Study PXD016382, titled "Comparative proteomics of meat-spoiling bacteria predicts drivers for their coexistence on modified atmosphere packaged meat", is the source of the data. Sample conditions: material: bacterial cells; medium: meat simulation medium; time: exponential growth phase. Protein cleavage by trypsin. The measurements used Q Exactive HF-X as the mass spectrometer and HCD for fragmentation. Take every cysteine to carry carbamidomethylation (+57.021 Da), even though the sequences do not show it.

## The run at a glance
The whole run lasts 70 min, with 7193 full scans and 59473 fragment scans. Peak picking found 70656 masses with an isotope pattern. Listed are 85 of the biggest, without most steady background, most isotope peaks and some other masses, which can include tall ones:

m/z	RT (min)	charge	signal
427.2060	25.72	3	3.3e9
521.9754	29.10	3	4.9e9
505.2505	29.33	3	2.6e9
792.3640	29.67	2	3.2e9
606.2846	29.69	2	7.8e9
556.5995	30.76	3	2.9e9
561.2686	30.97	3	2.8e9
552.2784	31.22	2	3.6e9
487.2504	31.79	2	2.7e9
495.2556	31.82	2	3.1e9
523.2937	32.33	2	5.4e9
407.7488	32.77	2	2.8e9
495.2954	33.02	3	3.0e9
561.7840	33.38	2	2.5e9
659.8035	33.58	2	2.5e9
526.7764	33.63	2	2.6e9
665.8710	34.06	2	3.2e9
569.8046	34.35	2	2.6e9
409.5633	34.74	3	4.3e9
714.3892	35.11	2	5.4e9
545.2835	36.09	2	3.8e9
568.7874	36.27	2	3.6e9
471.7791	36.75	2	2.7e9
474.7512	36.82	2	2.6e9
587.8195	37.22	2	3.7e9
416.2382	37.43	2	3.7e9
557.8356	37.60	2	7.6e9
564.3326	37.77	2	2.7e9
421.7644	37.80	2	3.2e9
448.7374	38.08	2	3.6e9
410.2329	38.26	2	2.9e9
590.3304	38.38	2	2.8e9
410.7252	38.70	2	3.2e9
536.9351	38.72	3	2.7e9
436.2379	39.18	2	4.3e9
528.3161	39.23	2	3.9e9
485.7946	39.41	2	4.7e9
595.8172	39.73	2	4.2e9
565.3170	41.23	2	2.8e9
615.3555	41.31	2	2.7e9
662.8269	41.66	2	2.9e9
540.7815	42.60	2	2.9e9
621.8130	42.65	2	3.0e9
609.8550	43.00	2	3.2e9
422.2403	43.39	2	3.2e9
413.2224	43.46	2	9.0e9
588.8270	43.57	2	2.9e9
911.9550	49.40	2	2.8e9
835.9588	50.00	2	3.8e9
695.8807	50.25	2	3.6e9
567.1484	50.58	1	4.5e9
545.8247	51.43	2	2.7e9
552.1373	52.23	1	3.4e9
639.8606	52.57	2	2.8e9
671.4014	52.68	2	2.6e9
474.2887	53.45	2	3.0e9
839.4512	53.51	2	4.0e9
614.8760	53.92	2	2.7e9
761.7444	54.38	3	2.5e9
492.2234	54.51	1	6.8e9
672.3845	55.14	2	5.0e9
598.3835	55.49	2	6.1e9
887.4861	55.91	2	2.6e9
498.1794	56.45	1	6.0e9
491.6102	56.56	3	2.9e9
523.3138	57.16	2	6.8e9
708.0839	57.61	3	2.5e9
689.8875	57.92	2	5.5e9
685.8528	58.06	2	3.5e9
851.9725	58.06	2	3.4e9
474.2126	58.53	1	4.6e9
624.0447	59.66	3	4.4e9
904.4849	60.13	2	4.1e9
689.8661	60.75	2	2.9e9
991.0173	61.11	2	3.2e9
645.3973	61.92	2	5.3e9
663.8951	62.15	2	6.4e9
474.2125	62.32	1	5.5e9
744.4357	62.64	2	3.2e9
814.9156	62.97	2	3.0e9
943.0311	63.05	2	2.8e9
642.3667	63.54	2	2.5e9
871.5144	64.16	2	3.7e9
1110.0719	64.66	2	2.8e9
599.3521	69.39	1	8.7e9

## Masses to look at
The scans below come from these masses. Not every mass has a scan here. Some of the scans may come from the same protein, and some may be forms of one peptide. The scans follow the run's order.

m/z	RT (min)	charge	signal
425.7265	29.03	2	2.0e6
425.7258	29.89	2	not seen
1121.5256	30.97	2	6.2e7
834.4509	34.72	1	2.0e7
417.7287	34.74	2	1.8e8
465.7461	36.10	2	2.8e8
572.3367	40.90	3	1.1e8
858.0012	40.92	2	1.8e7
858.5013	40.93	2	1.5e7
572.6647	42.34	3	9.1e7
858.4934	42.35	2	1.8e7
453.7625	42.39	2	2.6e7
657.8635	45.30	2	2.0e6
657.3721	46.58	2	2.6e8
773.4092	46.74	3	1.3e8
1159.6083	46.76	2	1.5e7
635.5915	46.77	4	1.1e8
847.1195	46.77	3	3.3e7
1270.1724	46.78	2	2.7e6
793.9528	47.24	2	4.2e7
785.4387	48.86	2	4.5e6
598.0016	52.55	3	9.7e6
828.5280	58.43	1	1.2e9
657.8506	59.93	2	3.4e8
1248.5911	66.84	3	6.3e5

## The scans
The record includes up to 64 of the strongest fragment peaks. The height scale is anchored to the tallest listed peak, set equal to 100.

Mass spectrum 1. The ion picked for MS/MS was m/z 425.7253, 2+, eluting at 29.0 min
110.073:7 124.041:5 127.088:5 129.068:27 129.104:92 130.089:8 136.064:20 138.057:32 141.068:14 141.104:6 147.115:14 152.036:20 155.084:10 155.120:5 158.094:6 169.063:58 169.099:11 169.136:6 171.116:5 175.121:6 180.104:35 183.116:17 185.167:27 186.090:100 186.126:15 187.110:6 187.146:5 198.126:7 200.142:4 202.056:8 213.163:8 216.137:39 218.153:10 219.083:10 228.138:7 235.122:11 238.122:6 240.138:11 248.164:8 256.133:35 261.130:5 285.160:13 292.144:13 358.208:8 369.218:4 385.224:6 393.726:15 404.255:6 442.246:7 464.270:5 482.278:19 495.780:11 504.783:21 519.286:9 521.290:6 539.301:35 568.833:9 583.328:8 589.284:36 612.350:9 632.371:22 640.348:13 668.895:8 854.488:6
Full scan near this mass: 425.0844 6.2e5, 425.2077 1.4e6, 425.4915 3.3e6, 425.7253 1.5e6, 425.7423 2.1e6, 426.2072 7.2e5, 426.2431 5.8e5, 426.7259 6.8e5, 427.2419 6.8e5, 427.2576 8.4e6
Putative IDs:
- AM[Oxidation]LDSVAK (prob. 0.90)
From: dTDP-4-dehydrorhamnose reductase (rfbD, A0A2R7ZYF1)
Identified fragments:
129.10 y1-H2O
130.09 y1-NH3
147.12 y1
155.08 b2-CH4SO
200.14 y2-H2O
218.15 y2
219.08 b2
393.73 prec-CH4SO²⁺
404.26 y4
519.29 y5
632.37 y6

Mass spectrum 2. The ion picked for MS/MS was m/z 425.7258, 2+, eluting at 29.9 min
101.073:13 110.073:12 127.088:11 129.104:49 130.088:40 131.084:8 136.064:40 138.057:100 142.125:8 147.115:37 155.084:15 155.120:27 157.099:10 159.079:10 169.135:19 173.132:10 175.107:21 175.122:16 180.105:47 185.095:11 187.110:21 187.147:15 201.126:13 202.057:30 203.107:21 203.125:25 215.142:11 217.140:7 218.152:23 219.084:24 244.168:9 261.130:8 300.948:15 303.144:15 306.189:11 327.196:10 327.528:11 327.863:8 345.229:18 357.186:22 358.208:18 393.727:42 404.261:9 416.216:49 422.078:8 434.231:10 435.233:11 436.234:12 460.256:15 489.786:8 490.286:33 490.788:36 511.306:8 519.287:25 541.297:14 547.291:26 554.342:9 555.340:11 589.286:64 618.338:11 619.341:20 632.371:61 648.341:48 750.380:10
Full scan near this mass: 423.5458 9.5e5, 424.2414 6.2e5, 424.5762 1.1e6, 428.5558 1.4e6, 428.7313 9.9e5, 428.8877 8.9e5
The same precursor as scan 1. The peaks in common include scan 1's b2, y1, y2, y4, y5 and y6.
Putative IDs:
- AM[Oxidation]LDSVAK (prob. 0.99)
From: dTDP-4-dehydrorhamnose reductase (rfbD, A0A2R7ZYF1)
Identified fragments:
129.10 y1-H2O
130.09 y1-NH3
147.12 y1
155.08 b2-CH4SO
201.13 y2-NH3
218.15 y2
219.08 b2
393.73 prec-CH4SO²⁺
404.26 y4
519.29 y5
632.37 y6

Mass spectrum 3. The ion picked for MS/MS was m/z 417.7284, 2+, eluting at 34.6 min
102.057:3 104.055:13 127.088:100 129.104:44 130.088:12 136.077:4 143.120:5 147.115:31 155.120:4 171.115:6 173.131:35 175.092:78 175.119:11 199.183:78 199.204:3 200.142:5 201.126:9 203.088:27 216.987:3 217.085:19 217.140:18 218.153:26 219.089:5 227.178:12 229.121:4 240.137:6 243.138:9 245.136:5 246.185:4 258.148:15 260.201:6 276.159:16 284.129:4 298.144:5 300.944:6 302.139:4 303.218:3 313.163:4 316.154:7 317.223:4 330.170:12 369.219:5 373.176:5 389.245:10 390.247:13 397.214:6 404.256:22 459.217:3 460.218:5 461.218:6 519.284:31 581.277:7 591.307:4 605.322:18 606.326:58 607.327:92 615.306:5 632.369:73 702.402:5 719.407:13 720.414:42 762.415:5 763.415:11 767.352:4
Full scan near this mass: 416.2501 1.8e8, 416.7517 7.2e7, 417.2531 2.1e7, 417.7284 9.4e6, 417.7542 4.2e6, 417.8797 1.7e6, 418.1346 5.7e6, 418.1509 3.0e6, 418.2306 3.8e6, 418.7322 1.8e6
Against scan 1, the neutral mass is about 15.99 Da lighter. The peaks in common include scan 1's y1, y2, y4, y5 and y6. Shifted by that mass: that scan's b2 to 203.09.
Putative IDs:
- AMLDSVAK (prob. 0.99)
From: dTDP-4-dehydrorhamnose reductase (rfbD, A0A2R7ZYF1)
Identified fragments:
104.06 imm. M
129.10 y1-H2O
130.09 y1-NH3
147.12 y1
175.09 a2
200.14 y2-H2O
201.13 y2-NH3
203.09 b2
218.15 y2
240.14 internal SVA-H2O
258.15 internal SVA
284.13 internal DSV-H2O
298.14 internal LDS-H2O
302.14 internal DSV
316.15 internal LDS
317.22 y3
373.18 internal DSVA
404.26 y4
519.28 y5
632.37 y6
763.42 y7

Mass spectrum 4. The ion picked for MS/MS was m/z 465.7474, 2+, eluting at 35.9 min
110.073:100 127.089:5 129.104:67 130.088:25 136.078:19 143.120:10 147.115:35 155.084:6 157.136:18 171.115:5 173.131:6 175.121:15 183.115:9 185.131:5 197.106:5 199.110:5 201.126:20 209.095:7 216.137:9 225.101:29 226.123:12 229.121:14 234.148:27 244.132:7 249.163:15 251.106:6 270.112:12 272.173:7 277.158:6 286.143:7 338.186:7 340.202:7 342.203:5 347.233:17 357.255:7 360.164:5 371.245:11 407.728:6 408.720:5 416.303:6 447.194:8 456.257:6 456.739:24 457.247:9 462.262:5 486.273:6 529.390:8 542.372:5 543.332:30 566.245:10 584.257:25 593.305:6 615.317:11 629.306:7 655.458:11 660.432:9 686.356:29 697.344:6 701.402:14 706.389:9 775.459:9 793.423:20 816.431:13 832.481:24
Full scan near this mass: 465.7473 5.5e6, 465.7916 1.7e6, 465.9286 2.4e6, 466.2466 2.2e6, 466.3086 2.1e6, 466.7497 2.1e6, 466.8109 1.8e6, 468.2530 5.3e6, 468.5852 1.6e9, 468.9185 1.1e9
Putative IDs:
- HSIMDLSK (prob. 0.99)
From: dTDP-4-dehydrorhamnose reductase (rfbD, A0A2R7ZYF1)
Identified fragments:
110.07 imm. H
129.10 y1-H2O
130.09 y1-NH3
147.12 y1
173.13 internal SI-CO
183.12 internal SI-H2O
197.11 a2
201.13 internal SI
216.14 y2-H2O
225.10 b2
229.12 internal DL
234.15 y2
338.19 b3
347.23 y3
360.16 internal IMD
447.19 internal SIMD
456.74 prec-H2O²⁺
462.26 y4
566.25 b5-H2O
584.26 b5
593.31 y5
697.34 b6
706.39 y6
793.42 y7

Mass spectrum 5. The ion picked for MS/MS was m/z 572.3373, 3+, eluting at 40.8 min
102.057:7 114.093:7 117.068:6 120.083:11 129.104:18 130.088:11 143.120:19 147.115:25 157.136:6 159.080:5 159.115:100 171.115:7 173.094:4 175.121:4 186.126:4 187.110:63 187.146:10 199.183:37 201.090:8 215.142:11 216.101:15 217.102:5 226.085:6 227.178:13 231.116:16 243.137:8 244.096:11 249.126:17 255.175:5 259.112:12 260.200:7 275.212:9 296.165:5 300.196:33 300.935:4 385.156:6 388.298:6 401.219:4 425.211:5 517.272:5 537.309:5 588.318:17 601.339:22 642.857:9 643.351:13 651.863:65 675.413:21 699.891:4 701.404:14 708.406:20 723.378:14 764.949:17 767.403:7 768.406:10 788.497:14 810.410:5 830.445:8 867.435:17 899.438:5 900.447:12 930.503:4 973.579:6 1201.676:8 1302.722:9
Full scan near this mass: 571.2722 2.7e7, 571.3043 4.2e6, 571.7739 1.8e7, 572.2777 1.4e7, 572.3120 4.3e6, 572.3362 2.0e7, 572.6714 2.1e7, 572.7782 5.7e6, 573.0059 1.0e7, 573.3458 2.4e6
Putative IDs:
- SVLITGGNGQLGTELKK (prob. 0.99)
From: dTDP-4-dehydrorhamnose reductase (rfbD, A0A2R7ZYF1)
Identified fragments:
102.06 imm. E
129.10 y1-H2O
130.09 y1-NH3
143.12 internal LG-CO
147.12 y1
159.08 internal TG
159.12 a2
171.12 internal LG
187.11 b2
187.15 internal IT-CO
199.18 internal LI-CO
215.14 internal IT
216.10 internal TGG
227.18 internal LI
243.14 internal EL
275.21 y2
300.20 b3
388.30 y3
601.34 y12²⁺
642.86 y13-H2O²⁺
643.35 y13-NH3²⁺
651.86 y13²⁺
675.41 y6
699.89 y14-NH3²⁺
708.41 y14²⁺
764.95 y15²⁺
788.50 y7
973.58 y9
1201.68 y12
1302.72 y13

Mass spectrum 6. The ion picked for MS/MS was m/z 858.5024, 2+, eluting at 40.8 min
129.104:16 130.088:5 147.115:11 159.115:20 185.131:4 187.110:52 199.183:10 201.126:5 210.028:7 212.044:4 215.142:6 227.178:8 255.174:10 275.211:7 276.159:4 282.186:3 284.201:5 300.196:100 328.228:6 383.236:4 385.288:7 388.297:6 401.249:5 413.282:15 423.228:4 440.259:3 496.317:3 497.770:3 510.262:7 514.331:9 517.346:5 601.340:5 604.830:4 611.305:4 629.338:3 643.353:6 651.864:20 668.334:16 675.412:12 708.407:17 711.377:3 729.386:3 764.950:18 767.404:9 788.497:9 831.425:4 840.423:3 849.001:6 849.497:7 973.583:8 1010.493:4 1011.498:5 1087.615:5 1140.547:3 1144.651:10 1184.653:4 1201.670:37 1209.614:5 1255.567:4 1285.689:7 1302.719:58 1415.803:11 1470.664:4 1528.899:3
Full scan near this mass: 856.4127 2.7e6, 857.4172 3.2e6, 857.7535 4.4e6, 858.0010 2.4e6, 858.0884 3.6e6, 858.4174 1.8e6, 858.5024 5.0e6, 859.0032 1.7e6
Putative IDs:
- SVLITGGNGQLGTELKK selected as M+1 (prob. 0.99)
From: dTDP-4-dehydrorhamnose reductase (rfbD, A0A2R7ZYF1)
Identified fragments:
129.10 y1-H2O
130.09 y1-NH3
147.12 y1
159.12 a2
187.11 b2
199.18 internal LI-CO
215.14 internal IT
227.18 internal LI
275.21 y2
282.19 b3-H2O
300.20 b3
328.23 internal LIT
385.29 a4
388.30 y3
413.28 b4
496.32 b5-H2O
514.33 b5
517.35 y4
601.34 y12²⁺
643.35 y13-NH3²⁺
651.86 y13²⁺
675.41 y6
708.41 y14²⁺
764.95 y15²⁺
788.50 y7
849.00 prec-H2O²⁺
849.50 prec-H2O²⁺ 13C
973.58 y9
1144.65 y11
1184.65 y12-NH3
1201.67 y12
1285.69 y13-NH3
1302.72 y13
1415.80 y14
1528.90 y15

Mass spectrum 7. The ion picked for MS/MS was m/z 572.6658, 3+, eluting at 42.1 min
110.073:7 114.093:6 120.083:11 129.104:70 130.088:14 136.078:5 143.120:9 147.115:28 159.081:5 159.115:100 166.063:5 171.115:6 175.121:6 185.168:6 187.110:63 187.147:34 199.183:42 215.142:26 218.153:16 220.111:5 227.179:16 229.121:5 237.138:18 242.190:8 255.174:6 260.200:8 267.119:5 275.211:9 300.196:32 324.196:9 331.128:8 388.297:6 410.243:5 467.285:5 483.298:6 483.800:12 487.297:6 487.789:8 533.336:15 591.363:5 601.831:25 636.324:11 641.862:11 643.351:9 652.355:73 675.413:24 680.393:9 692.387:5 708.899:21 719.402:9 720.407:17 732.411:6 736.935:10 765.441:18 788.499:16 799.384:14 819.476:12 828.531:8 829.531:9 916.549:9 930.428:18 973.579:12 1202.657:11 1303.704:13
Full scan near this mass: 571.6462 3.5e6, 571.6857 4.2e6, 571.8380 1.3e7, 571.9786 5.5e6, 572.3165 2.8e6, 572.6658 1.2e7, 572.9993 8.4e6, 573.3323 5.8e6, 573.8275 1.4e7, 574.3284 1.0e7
Relative to scan 5, the neutral mass is about 0.99 Da heavier. Shared peaks include scan 5's b2, b3, y1, y2, y3, y6, y7 and y9. Moved by the same mass, divided by the ion's charge: that scan's y12 to 1202.66, y12²⁺ to 601.83, y13 to 1303.70, y13²⁺ to 652.36, y14²⁺ to 708.90.
Putative IDs:
- SVLITGGN[Deamidated]GQLGTELKK (prob. 0.95)
From: dTDP-4-dehydrorhamnose reductase (rfbD, A0A2R7ZYF1)
Identified fragments:
129.10 y1-H2O
130.09 y1-NH3
143.12 internal LG-CO
147.12 y1
159.08 internal TG
159.12 a2
171.12 internal LG
187.11 b2
187.15 internal IT-CO
199.18 internal LI-CO
215.14 internal IT
227.18 internal LI
242.19 internal LK
275.21 y2
300.20 b3
331.13 internal TGGN[Deamidated]
388.30 y3
487.30 y9²⁺
601.83 y12²⁺
643.35 y13-H2O²⁺
652.36 y13²⁺
675.41 y6
708.90 y14²⁺
765.44 y15²⁺
788.50 y7
973.58 y9
1202.66 y12
1303.70 y13

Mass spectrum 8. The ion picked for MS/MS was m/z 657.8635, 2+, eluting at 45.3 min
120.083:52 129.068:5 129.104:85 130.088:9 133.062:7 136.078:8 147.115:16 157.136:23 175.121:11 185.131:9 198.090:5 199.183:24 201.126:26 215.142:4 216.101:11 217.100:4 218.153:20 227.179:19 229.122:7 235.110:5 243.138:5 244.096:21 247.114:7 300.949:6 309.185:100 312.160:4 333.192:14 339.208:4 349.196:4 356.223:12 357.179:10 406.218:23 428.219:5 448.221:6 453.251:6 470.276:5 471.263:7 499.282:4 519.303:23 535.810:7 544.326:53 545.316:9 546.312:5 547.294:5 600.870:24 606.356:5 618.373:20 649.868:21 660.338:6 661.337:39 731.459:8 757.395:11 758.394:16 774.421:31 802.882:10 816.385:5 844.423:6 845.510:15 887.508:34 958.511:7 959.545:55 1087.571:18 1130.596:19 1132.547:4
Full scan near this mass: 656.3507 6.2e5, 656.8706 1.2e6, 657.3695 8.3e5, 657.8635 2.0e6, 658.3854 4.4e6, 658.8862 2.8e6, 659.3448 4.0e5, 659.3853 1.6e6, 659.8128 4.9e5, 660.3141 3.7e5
Putative IDs:
- ALN[Deamidated]QLINVDGTR (prob. 0.95)
From: dTDP-4-dehydrorhamnose reductase (rfbD, A0A2R7ZYF1)
Identified fragments:
157.14 a2
175.12 y1
185.13 b2
333.19 y3
428.22 b4
448.22 y4
499.28 y9-H2O²⁺
547.29 y5
661.34 y6
757.40 y7-NH3
774.42 y7
887.51 y8
1130.60 y10

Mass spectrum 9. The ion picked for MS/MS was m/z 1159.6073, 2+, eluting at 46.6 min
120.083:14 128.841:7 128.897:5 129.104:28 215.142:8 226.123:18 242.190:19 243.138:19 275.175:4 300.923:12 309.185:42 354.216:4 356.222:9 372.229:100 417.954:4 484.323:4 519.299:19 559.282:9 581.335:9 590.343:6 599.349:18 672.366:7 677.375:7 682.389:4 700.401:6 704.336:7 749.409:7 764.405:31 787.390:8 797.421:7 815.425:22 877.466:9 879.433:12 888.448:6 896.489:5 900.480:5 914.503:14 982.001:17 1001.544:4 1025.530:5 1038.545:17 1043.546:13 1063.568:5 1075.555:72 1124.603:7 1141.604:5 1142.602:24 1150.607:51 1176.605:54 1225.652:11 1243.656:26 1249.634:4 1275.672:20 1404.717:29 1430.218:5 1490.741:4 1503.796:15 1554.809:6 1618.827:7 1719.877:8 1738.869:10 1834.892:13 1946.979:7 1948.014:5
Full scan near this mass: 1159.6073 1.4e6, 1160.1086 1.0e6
Putative IDs:
- EILKDTDVEVTPVDSSAFPQK (prob. 0.99)
From: dTDP-4-dehydrorhamnose reductase (rfbD, A0A2R7ZYF1)
Identified fragments:
120.08 imm. F
129.10 y1-H2O
215.14 a2
226.12 internal PQ
242.19 internal LK
243.14 b2
275.18 y2
354.22 y3-H2O
356.22 b3
372.23 y3
484.32 b4
519.30 y4
581.34 b5-H2O
590.34 y5
599.35 b5
677.38 y6
682.39 b6-H2O
700.40 b6
764.41 y7
797.42 b7-H2O
815.43 b7
879.43 y8
896.49 b8-H2O
914.50 b8
982.00 y18²⁺
1025.53 b9-H2O
1038.55 y19²⁺
1043.55 b9
1075.56 y10
1124.60 b10-H2O
1142.60 b10
1150.61 prec-H2O²⁺
1176.61 y11
1225.65 b11-H2O
1243.66 b11
1275.67 y12
1404.72 y13
1503.80 y14
1554.81 b14
1618.83 y15
1719.88 y16
1834.89 y17
1946.98 b18

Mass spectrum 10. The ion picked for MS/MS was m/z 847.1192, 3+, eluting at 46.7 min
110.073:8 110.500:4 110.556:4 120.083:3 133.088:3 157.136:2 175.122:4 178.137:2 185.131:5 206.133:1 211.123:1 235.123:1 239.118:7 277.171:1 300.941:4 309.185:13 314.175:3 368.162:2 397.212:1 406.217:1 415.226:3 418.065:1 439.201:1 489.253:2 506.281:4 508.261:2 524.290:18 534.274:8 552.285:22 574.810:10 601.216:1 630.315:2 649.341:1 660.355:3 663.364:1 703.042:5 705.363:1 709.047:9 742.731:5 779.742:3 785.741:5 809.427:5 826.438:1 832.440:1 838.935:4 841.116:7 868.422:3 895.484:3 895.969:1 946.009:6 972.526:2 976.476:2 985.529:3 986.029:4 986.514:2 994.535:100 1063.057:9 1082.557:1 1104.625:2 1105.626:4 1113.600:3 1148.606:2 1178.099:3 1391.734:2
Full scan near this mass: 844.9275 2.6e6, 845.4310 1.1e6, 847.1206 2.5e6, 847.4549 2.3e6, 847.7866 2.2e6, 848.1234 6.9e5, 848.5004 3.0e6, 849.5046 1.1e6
Putative IDs:
- LAETHPTLTVVNDQFGRPTWTR (prob. 0.90)
From: dTDP-4-dehydrorhamnose reductase (rfbD, A0A2R7ZYF1)
Identified fragments:
110.07 imm. H
120.08 imm. F
157.14 a2
175.12 y1
185.13 b2
211.12 internal TH-CO
235.12 internal HP
239.12 internal TH
314.18 b3
368.16 internal ETH
397.21 b4-H2O
415.23 b4
439.20 internal AETH
524.29 a5
534.27 b5-H2O
552.29 b5
574.81 y9²⁺
649.34 b6
660.36 y5
742.73 y19³⁺
785.74 y20³⁺
809.43 y21³⁺
838.94 y14²⁺
841.12 prec-H2O³⁺
895.48 y15²⁺
946.01 y16²⁺
985.53 y17-H2O²⁺
986.03 y17-NH3²⁺
994.54 y17²⁺
1063.06 y18²⁺
1113.60 y19²⁺
1148.61 y9
1391.73 b13

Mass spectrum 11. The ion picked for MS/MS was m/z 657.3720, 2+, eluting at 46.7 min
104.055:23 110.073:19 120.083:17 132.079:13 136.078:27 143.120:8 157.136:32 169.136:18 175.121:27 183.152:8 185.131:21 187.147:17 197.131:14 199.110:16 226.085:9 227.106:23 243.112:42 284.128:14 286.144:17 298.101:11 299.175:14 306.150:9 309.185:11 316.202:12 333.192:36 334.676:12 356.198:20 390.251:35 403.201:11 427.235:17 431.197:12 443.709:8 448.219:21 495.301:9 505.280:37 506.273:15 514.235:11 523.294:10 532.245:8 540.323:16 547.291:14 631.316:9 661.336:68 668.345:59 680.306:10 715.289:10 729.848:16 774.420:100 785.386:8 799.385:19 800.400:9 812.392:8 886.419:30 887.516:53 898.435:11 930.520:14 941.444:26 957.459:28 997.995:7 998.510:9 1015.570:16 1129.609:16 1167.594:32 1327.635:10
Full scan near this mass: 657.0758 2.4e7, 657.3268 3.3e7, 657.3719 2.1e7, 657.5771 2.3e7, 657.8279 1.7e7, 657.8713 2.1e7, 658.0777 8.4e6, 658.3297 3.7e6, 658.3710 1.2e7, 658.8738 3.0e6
Against scan 8, this peptide measures about 0.98 Da lighter. Shared peaks include scan 8's b2, y1, y3, y4, y5, y6 and y7. Moved by the same mass: scan 8's b4 to 427.24, y10 to 1129.61.
Putative IDs:
- ALNQLINVDGTR (prob. 0.99)
From: dTDP-4-dehydrorhamnose reductase (rfbD, A0A2R7ZYF1)
Identified fragments:
157.14 a2
175.12 y1
185.13 b2
299.18 b3
333.19 y3
356.20 internal LNQ
427.24 b4
431.20 y4-NH3
448.22 y4
523.29 b5-NH3
540.32 b5
547.29 y5
661.34 y6
774.42 y7
1015.57 y9
1129.61 y10
Probably co-isolated: VPEGFTISATSAHCPIASMYDSKR, charge 4, m/z 657.08; its peaks: b2 197.13, y3 390.25, y4 505.28, b6 631.32, y5 668.35, y6 799.39, y7 886.42, y8 957.46, y10 1167.59, y11 1327.64

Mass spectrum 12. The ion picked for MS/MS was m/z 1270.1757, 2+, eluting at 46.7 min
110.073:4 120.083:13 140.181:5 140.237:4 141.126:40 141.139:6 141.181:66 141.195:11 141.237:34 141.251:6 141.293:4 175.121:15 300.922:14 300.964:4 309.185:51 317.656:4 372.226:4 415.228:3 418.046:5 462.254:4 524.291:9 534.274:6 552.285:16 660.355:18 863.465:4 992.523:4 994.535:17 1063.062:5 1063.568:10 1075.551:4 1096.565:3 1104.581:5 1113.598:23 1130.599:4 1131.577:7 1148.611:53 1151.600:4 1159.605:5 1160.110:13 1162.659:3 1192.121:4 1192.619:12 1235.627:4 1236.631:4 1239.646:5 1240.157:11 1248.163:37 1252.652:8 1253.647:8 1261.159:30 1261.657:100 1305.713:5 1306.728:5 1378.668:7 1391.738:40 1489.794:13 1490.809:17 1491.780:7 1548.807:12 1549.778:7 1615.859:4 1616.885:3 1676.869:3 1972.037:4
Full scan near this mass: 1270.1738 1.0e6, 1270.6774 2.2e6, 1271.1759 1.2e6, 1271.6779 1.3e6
The same neutral mass as scan 10, at another charge and at about the same time. Recurring here: that scan's b5, b13, y1, y5, y9, y17²⁺, y18²⁺ and y19²⁺.
Putative IDs:
- LAETHPTLTVVNDQFGRPTWTR (prob. 0.90)
From: dTDP-4-dehydrorhamnose reductase (rfbD, A0A2R7ZYF1)
Identified fragments:
110.07 imm. H
120.08 imm. F
175.12 y1
415.23 b4
462.25 y3
524.29 a5
534.27 b5-H2O
552.29 b5
660.36 y5
863.47 b8
994.54 y17²⁺
1063.06 y18²⁺
1063.57 y18²⁺ 13C
1104.58 y19-H2O²⁺
1113.60 y19²⁺
1130.60 y9-H2O
1131.58 y9-NH3
1148.61 y9
1162.66 b11
1261.16 prec-H2O²⁺
1261.66 prec-NH3²⁺
1391.74 b13
1676.87 y14

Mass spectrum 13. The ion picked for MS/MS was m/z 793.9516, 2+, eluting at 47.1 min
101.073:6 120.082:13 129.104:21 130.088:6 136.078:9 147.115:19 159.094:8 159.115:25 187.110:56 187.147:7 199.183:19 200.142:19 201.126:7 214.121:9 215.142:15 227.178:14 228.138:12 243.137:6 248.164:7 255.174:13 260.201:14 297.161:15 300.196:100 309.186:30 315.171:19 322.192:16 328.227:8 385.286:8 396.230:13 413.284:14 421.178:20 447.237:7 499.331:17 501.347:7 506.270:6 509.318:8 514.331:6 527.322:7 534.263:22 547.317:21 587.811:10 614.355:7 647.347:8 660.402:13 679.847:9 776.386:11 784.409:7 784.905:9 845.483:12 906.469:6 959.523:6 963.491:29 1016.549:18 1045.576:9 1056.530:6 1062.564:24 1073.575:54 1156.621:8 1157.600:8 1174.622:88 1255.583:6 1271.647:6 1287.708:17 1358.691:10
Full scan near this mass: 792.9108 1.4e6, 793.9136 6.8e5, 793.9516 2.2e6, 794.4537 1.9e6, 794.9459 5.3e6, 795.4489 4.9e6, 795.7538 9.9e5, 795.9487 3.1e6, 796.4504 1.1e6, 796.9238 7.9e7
Against scan 5, the neutral mass is about 128.10 Da lighter. Shared peaks include scan 5's b2, b3 and y1. Shifted by that mass: scan 5's y3 to 260.20 (y2 here), y6 to 547.32 (y5 here), y7 to 660.40 (y6 here), y9 to 845.48 (y8 here), y12 to 1073.58 (y11 here).
Putative IDs:
- SVLITGGNGQLGTELK (prob. 0.99)
From: dTDP-4-dehydrorhamnose reductase (rfbD, A0A2R7ZYF1)
Identified fragments:
101.07 imm. Q
129.10 y1-H2O
130.09 y1-NH3
147.12 y1
159.12 a2
187.11 b2
187.15 internal IT-CO
199.18 internal LI-CO
215.14 internal IT
227.18 internal LI
243.14 internal EL
260.20 y2
300.20 b3
328.23 internal LIT
385.29 a4
413.28 b4
514.33 b5
547.32 y5
587.81 y12²⁺
660.40 y6
845.48 y8
959.52 y9
1016.55 y10
1073.58 y11
1156.62 y12-H2O
1157.60 y12-NH3
1174.62 y12
1287.71 y13

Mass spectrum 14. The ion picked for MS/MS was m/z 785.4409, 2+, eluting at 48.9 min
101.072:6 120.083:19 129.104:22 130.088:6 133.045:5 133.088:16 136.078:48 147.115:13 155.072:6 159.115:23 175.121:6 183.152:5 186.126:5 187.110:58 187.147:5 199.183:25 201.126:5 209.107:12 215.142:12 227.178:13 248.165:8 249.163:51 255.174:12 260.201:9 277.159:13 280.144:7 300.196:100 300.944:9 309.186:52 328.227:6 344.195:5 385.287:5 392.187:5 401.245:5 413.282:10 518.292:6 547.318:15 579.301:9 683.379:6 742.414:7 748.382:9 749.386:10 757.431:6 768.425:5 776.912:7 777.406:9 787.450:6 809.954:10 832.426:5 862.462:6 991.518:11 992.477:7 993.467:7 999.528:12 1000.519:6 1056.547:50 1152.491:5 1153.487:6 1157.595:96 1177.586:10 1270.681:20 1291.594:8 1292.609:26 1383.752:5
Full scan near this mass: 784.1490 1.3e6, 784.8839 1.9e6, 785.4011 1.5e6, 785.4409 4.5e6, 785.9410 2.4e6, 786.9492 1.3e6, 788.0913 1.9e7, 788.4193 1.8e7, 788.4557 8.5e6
Putative IDs:
- SVLITGGNGQ[Ammonia-loss]LGTELK (prob. 0.35)
- SVLITGGN[Ammonia-loss]GQLGTELK (prob. 0.35)
- something else (prob. 0.30)
From: dTDP-4-dehydrorhamnose reductase (rfbD, A0A2R7ZYF1), if the peptide is right
Identified fragments for the leading candidate:
129.10 y1-H2O
130.09 y1-NH3
147.12 y1
159.12 a2
187.11 b2
187.15 internal IT-CO
199.18 internal LI-CO
215.14 internal IT
227.18 internal LI
260.20 y2
300.20 b3
328.23 internal LIT
385.29 a4
413.28 b4
547.32 y5
579.30 y12²⁺
683.38 y14-H2O²⁺
742.41 b8
999.53 y10
1056.55 y11
1157.60 y12
1270.68 y13

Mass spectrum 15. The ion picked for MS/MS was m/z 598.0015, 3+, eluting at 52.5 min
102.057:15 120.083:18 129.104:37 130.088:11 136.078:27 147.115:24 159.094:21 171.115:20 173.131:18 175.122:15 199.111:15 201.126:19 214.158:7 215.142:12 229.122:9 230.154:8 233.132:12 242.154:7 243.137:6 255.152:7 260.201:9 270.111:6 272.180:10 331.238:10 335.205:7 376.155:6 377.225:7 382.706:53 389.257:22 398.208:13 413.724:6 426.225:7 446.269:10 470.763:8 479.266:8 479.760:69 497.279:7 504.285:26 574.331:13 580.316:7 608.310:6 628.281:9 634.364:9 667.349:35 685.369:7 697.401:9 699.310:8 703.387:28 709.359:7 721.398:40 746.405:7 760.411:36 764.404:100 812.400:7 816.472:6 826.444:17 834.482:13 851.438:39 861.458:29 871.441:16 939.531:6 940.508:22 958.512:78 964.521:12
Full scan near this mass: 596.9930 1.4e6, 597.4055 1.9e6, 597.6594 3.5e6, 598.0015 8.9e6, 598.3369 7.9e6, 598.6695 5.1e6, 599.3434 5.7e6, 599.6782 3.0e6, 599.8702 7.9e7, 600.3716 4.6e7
Putative IDs:
- TKALGYSIPTWQDALK (prob. 0.99)
From: dTDP-4-dehydrorhamnose reductase (rfbD, A0A2R7ZYF1)
Identified fragments:
129.10 y1-H2O
130.09 y1-NH3
136.08 imm. Y
147.12 y1
159.09 imm. W
230.15 b2
242.15 internal ALG
260.20 y2
331.24 y3
446.27 y4
479.76 y8²⁺
574.33 y5
628.28 internal PTWQD
634.36 b6
703.39 b7-H2O
721.40 b7
746.41 y13²⁺
760.41 y6
816.47 b8-H2O
834.48 b8
861.46 y7
940.51 y8-H2O
958.51 y8

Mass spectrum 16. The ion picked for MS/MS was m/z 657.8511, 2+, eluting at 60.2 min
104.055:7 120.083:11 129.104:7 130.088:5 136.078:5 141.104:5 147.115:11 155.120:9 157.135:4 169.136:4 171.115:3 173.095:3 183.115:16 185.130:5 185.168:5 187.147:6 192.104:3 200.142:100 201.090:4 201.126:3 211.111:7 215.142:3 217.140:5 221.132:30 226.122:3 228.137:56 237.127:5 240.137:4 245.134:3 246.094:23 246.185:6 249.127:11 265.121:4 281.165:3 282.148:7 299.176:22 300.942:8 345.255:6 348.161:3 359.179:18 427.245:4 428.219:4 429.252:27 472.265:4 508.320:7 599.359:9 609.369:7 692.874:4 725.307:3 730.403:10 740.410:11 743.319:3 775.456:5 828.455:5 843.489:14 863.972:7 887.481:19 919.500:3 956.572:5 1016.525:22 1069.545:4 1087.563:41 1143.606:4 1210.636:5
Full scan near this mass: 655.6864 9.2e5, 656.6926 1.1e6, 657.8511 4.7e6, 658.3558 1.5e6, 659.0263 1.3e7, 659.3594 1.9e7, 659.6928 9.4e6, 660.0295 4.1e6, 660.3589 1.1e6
Putative IDs:
- NLAEFMTYVVK (prob. 0.99)
From: dTDP-4-dehydrorhamnose reductase (rfbD, A0A2R7ZYF1)
Identified fragments:
104.06 imm. M
120.08 imm. F
129.10 y1-H2O
130.09 y1-NH3
136.08 imm. Y
147.12 y1
157.14 internal LA-CO
173.10 internal AE-CO
185.13 internal LA
200.14 a2
201.09 internal AE
211.11 b2-NH3
228.14 b2
237.13 internal TY-CO
246.19 y2
265.12 internal TY
281.17 b3-H2O
282.15 b3-NH3
299.18 b3
345.26 y3
348.16 internal AEF
428.22 b4
508.32 y4
609.37 y5
740.41 y6
887.48 y7
1016.53 y8
1069.55 y9-H2O
1087.56 y9

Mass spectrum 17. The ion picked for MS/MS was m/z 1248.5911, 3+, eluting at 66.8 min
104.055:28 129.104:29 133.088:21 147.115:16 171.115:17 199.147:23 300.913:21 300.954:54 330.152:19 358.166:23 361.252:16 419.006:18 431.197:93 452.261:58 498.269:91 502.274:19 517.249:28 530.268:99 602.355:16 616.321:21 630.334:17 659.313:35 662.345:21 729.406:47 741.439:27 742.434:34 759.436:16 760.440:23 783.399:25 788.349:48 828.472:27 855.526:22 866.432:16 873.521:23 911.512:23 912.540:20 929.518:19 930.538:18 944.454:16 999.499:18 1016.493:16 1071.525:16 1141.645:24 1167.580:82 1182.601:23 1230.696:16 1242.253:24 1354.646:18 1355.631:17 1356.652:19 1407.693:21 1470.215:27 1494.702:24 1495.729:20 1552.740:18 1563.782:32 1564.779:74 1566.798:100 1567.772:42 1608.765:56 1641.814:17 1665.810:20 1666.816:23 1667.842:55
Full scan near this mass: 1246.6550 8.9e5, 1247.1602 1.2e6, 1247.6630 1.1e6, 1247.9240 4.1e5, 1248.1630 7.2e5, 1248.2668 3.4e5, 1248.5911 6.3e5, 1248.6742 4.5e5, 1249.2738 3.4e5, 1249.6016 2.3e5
Putative IDs: no reliable match

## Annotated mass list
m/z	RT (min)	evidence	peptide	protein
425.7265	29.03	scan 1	AM[Oxidation]LDSVAK	rfbD
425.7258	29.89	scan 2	AM[Oxidation]LDSVAK	rfbD
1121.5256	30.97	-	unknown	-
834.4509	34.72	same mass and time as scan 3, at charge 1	AMLDSVAK	rfbD
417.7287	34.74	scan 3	AMLDSVAK	rfbD
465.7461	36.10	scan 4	HSIMDLSK	rfbD
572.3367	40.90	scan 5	SVLITGGNGQLGTELKK	rfbD
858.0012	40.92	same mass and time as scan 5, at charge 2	SVLITGGNGQLGTELKK	rfbD
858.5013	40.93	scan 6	SVLITGGNGQLGTELKK selected as M+1	rfbD
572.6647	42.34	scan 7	SVLITGGN[Deamidated]GQLGTELKK	rfbD
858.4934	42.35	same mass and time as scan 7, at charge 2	SVLITGGN[Deamidated]GQLGTELKK	rfbD
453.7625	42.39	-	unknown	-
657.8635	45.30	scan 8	ALN[Deamidated]QLINVDGTR	rfbD
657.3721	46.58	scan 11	ALNQLINVDGTR	rfbD
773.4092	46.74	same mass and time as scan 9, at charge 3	EILKDTDVEVTPVDSSAFPQK	rfbD
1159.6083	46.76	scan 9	EILKDTDVEVTPVDSSAFPQK	rfbD
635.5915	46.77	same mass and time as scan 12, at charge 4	LAETHPTLTVVNDQFGRPTWTR	rfbD
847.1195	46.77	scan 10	LAETHPTLTVVNDQFGRPTWTR	rfbD
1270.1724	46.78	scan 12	LAETHPTLTVVNDQFGRPTWTR	rfbD
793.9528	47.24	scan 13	SVLITGGNGQLGTELK	rfbD
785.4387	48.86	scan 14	SVLITGGNGQ[Ammonia-loss]LGTELK (only a guess)	rfbD, if the peptide is right
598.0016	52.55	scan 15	TKALGYSIPTWQDALK	rfbD
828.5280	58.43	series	likely a PEG-type polymer or detergent, one of a series with steps of C2H4O	-
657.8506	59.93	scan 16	NLAEFMTYVVK	rfbD
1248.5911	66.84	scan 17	unknown	-

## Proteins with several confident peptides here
- Scans 1, 2, 3, 4, 5, 6, 7, 8, 9, 10, 11, 12, 13, 15 and 16: 9 peptides of dTDP-4-dehydrorhamnose reductase (rfbD, A0A2R7ZYF1). These scans cover residues 2-18, 73-84, 167-199, 223-243 and 249-280 of its 280 residues. Scan 14 may belong here too.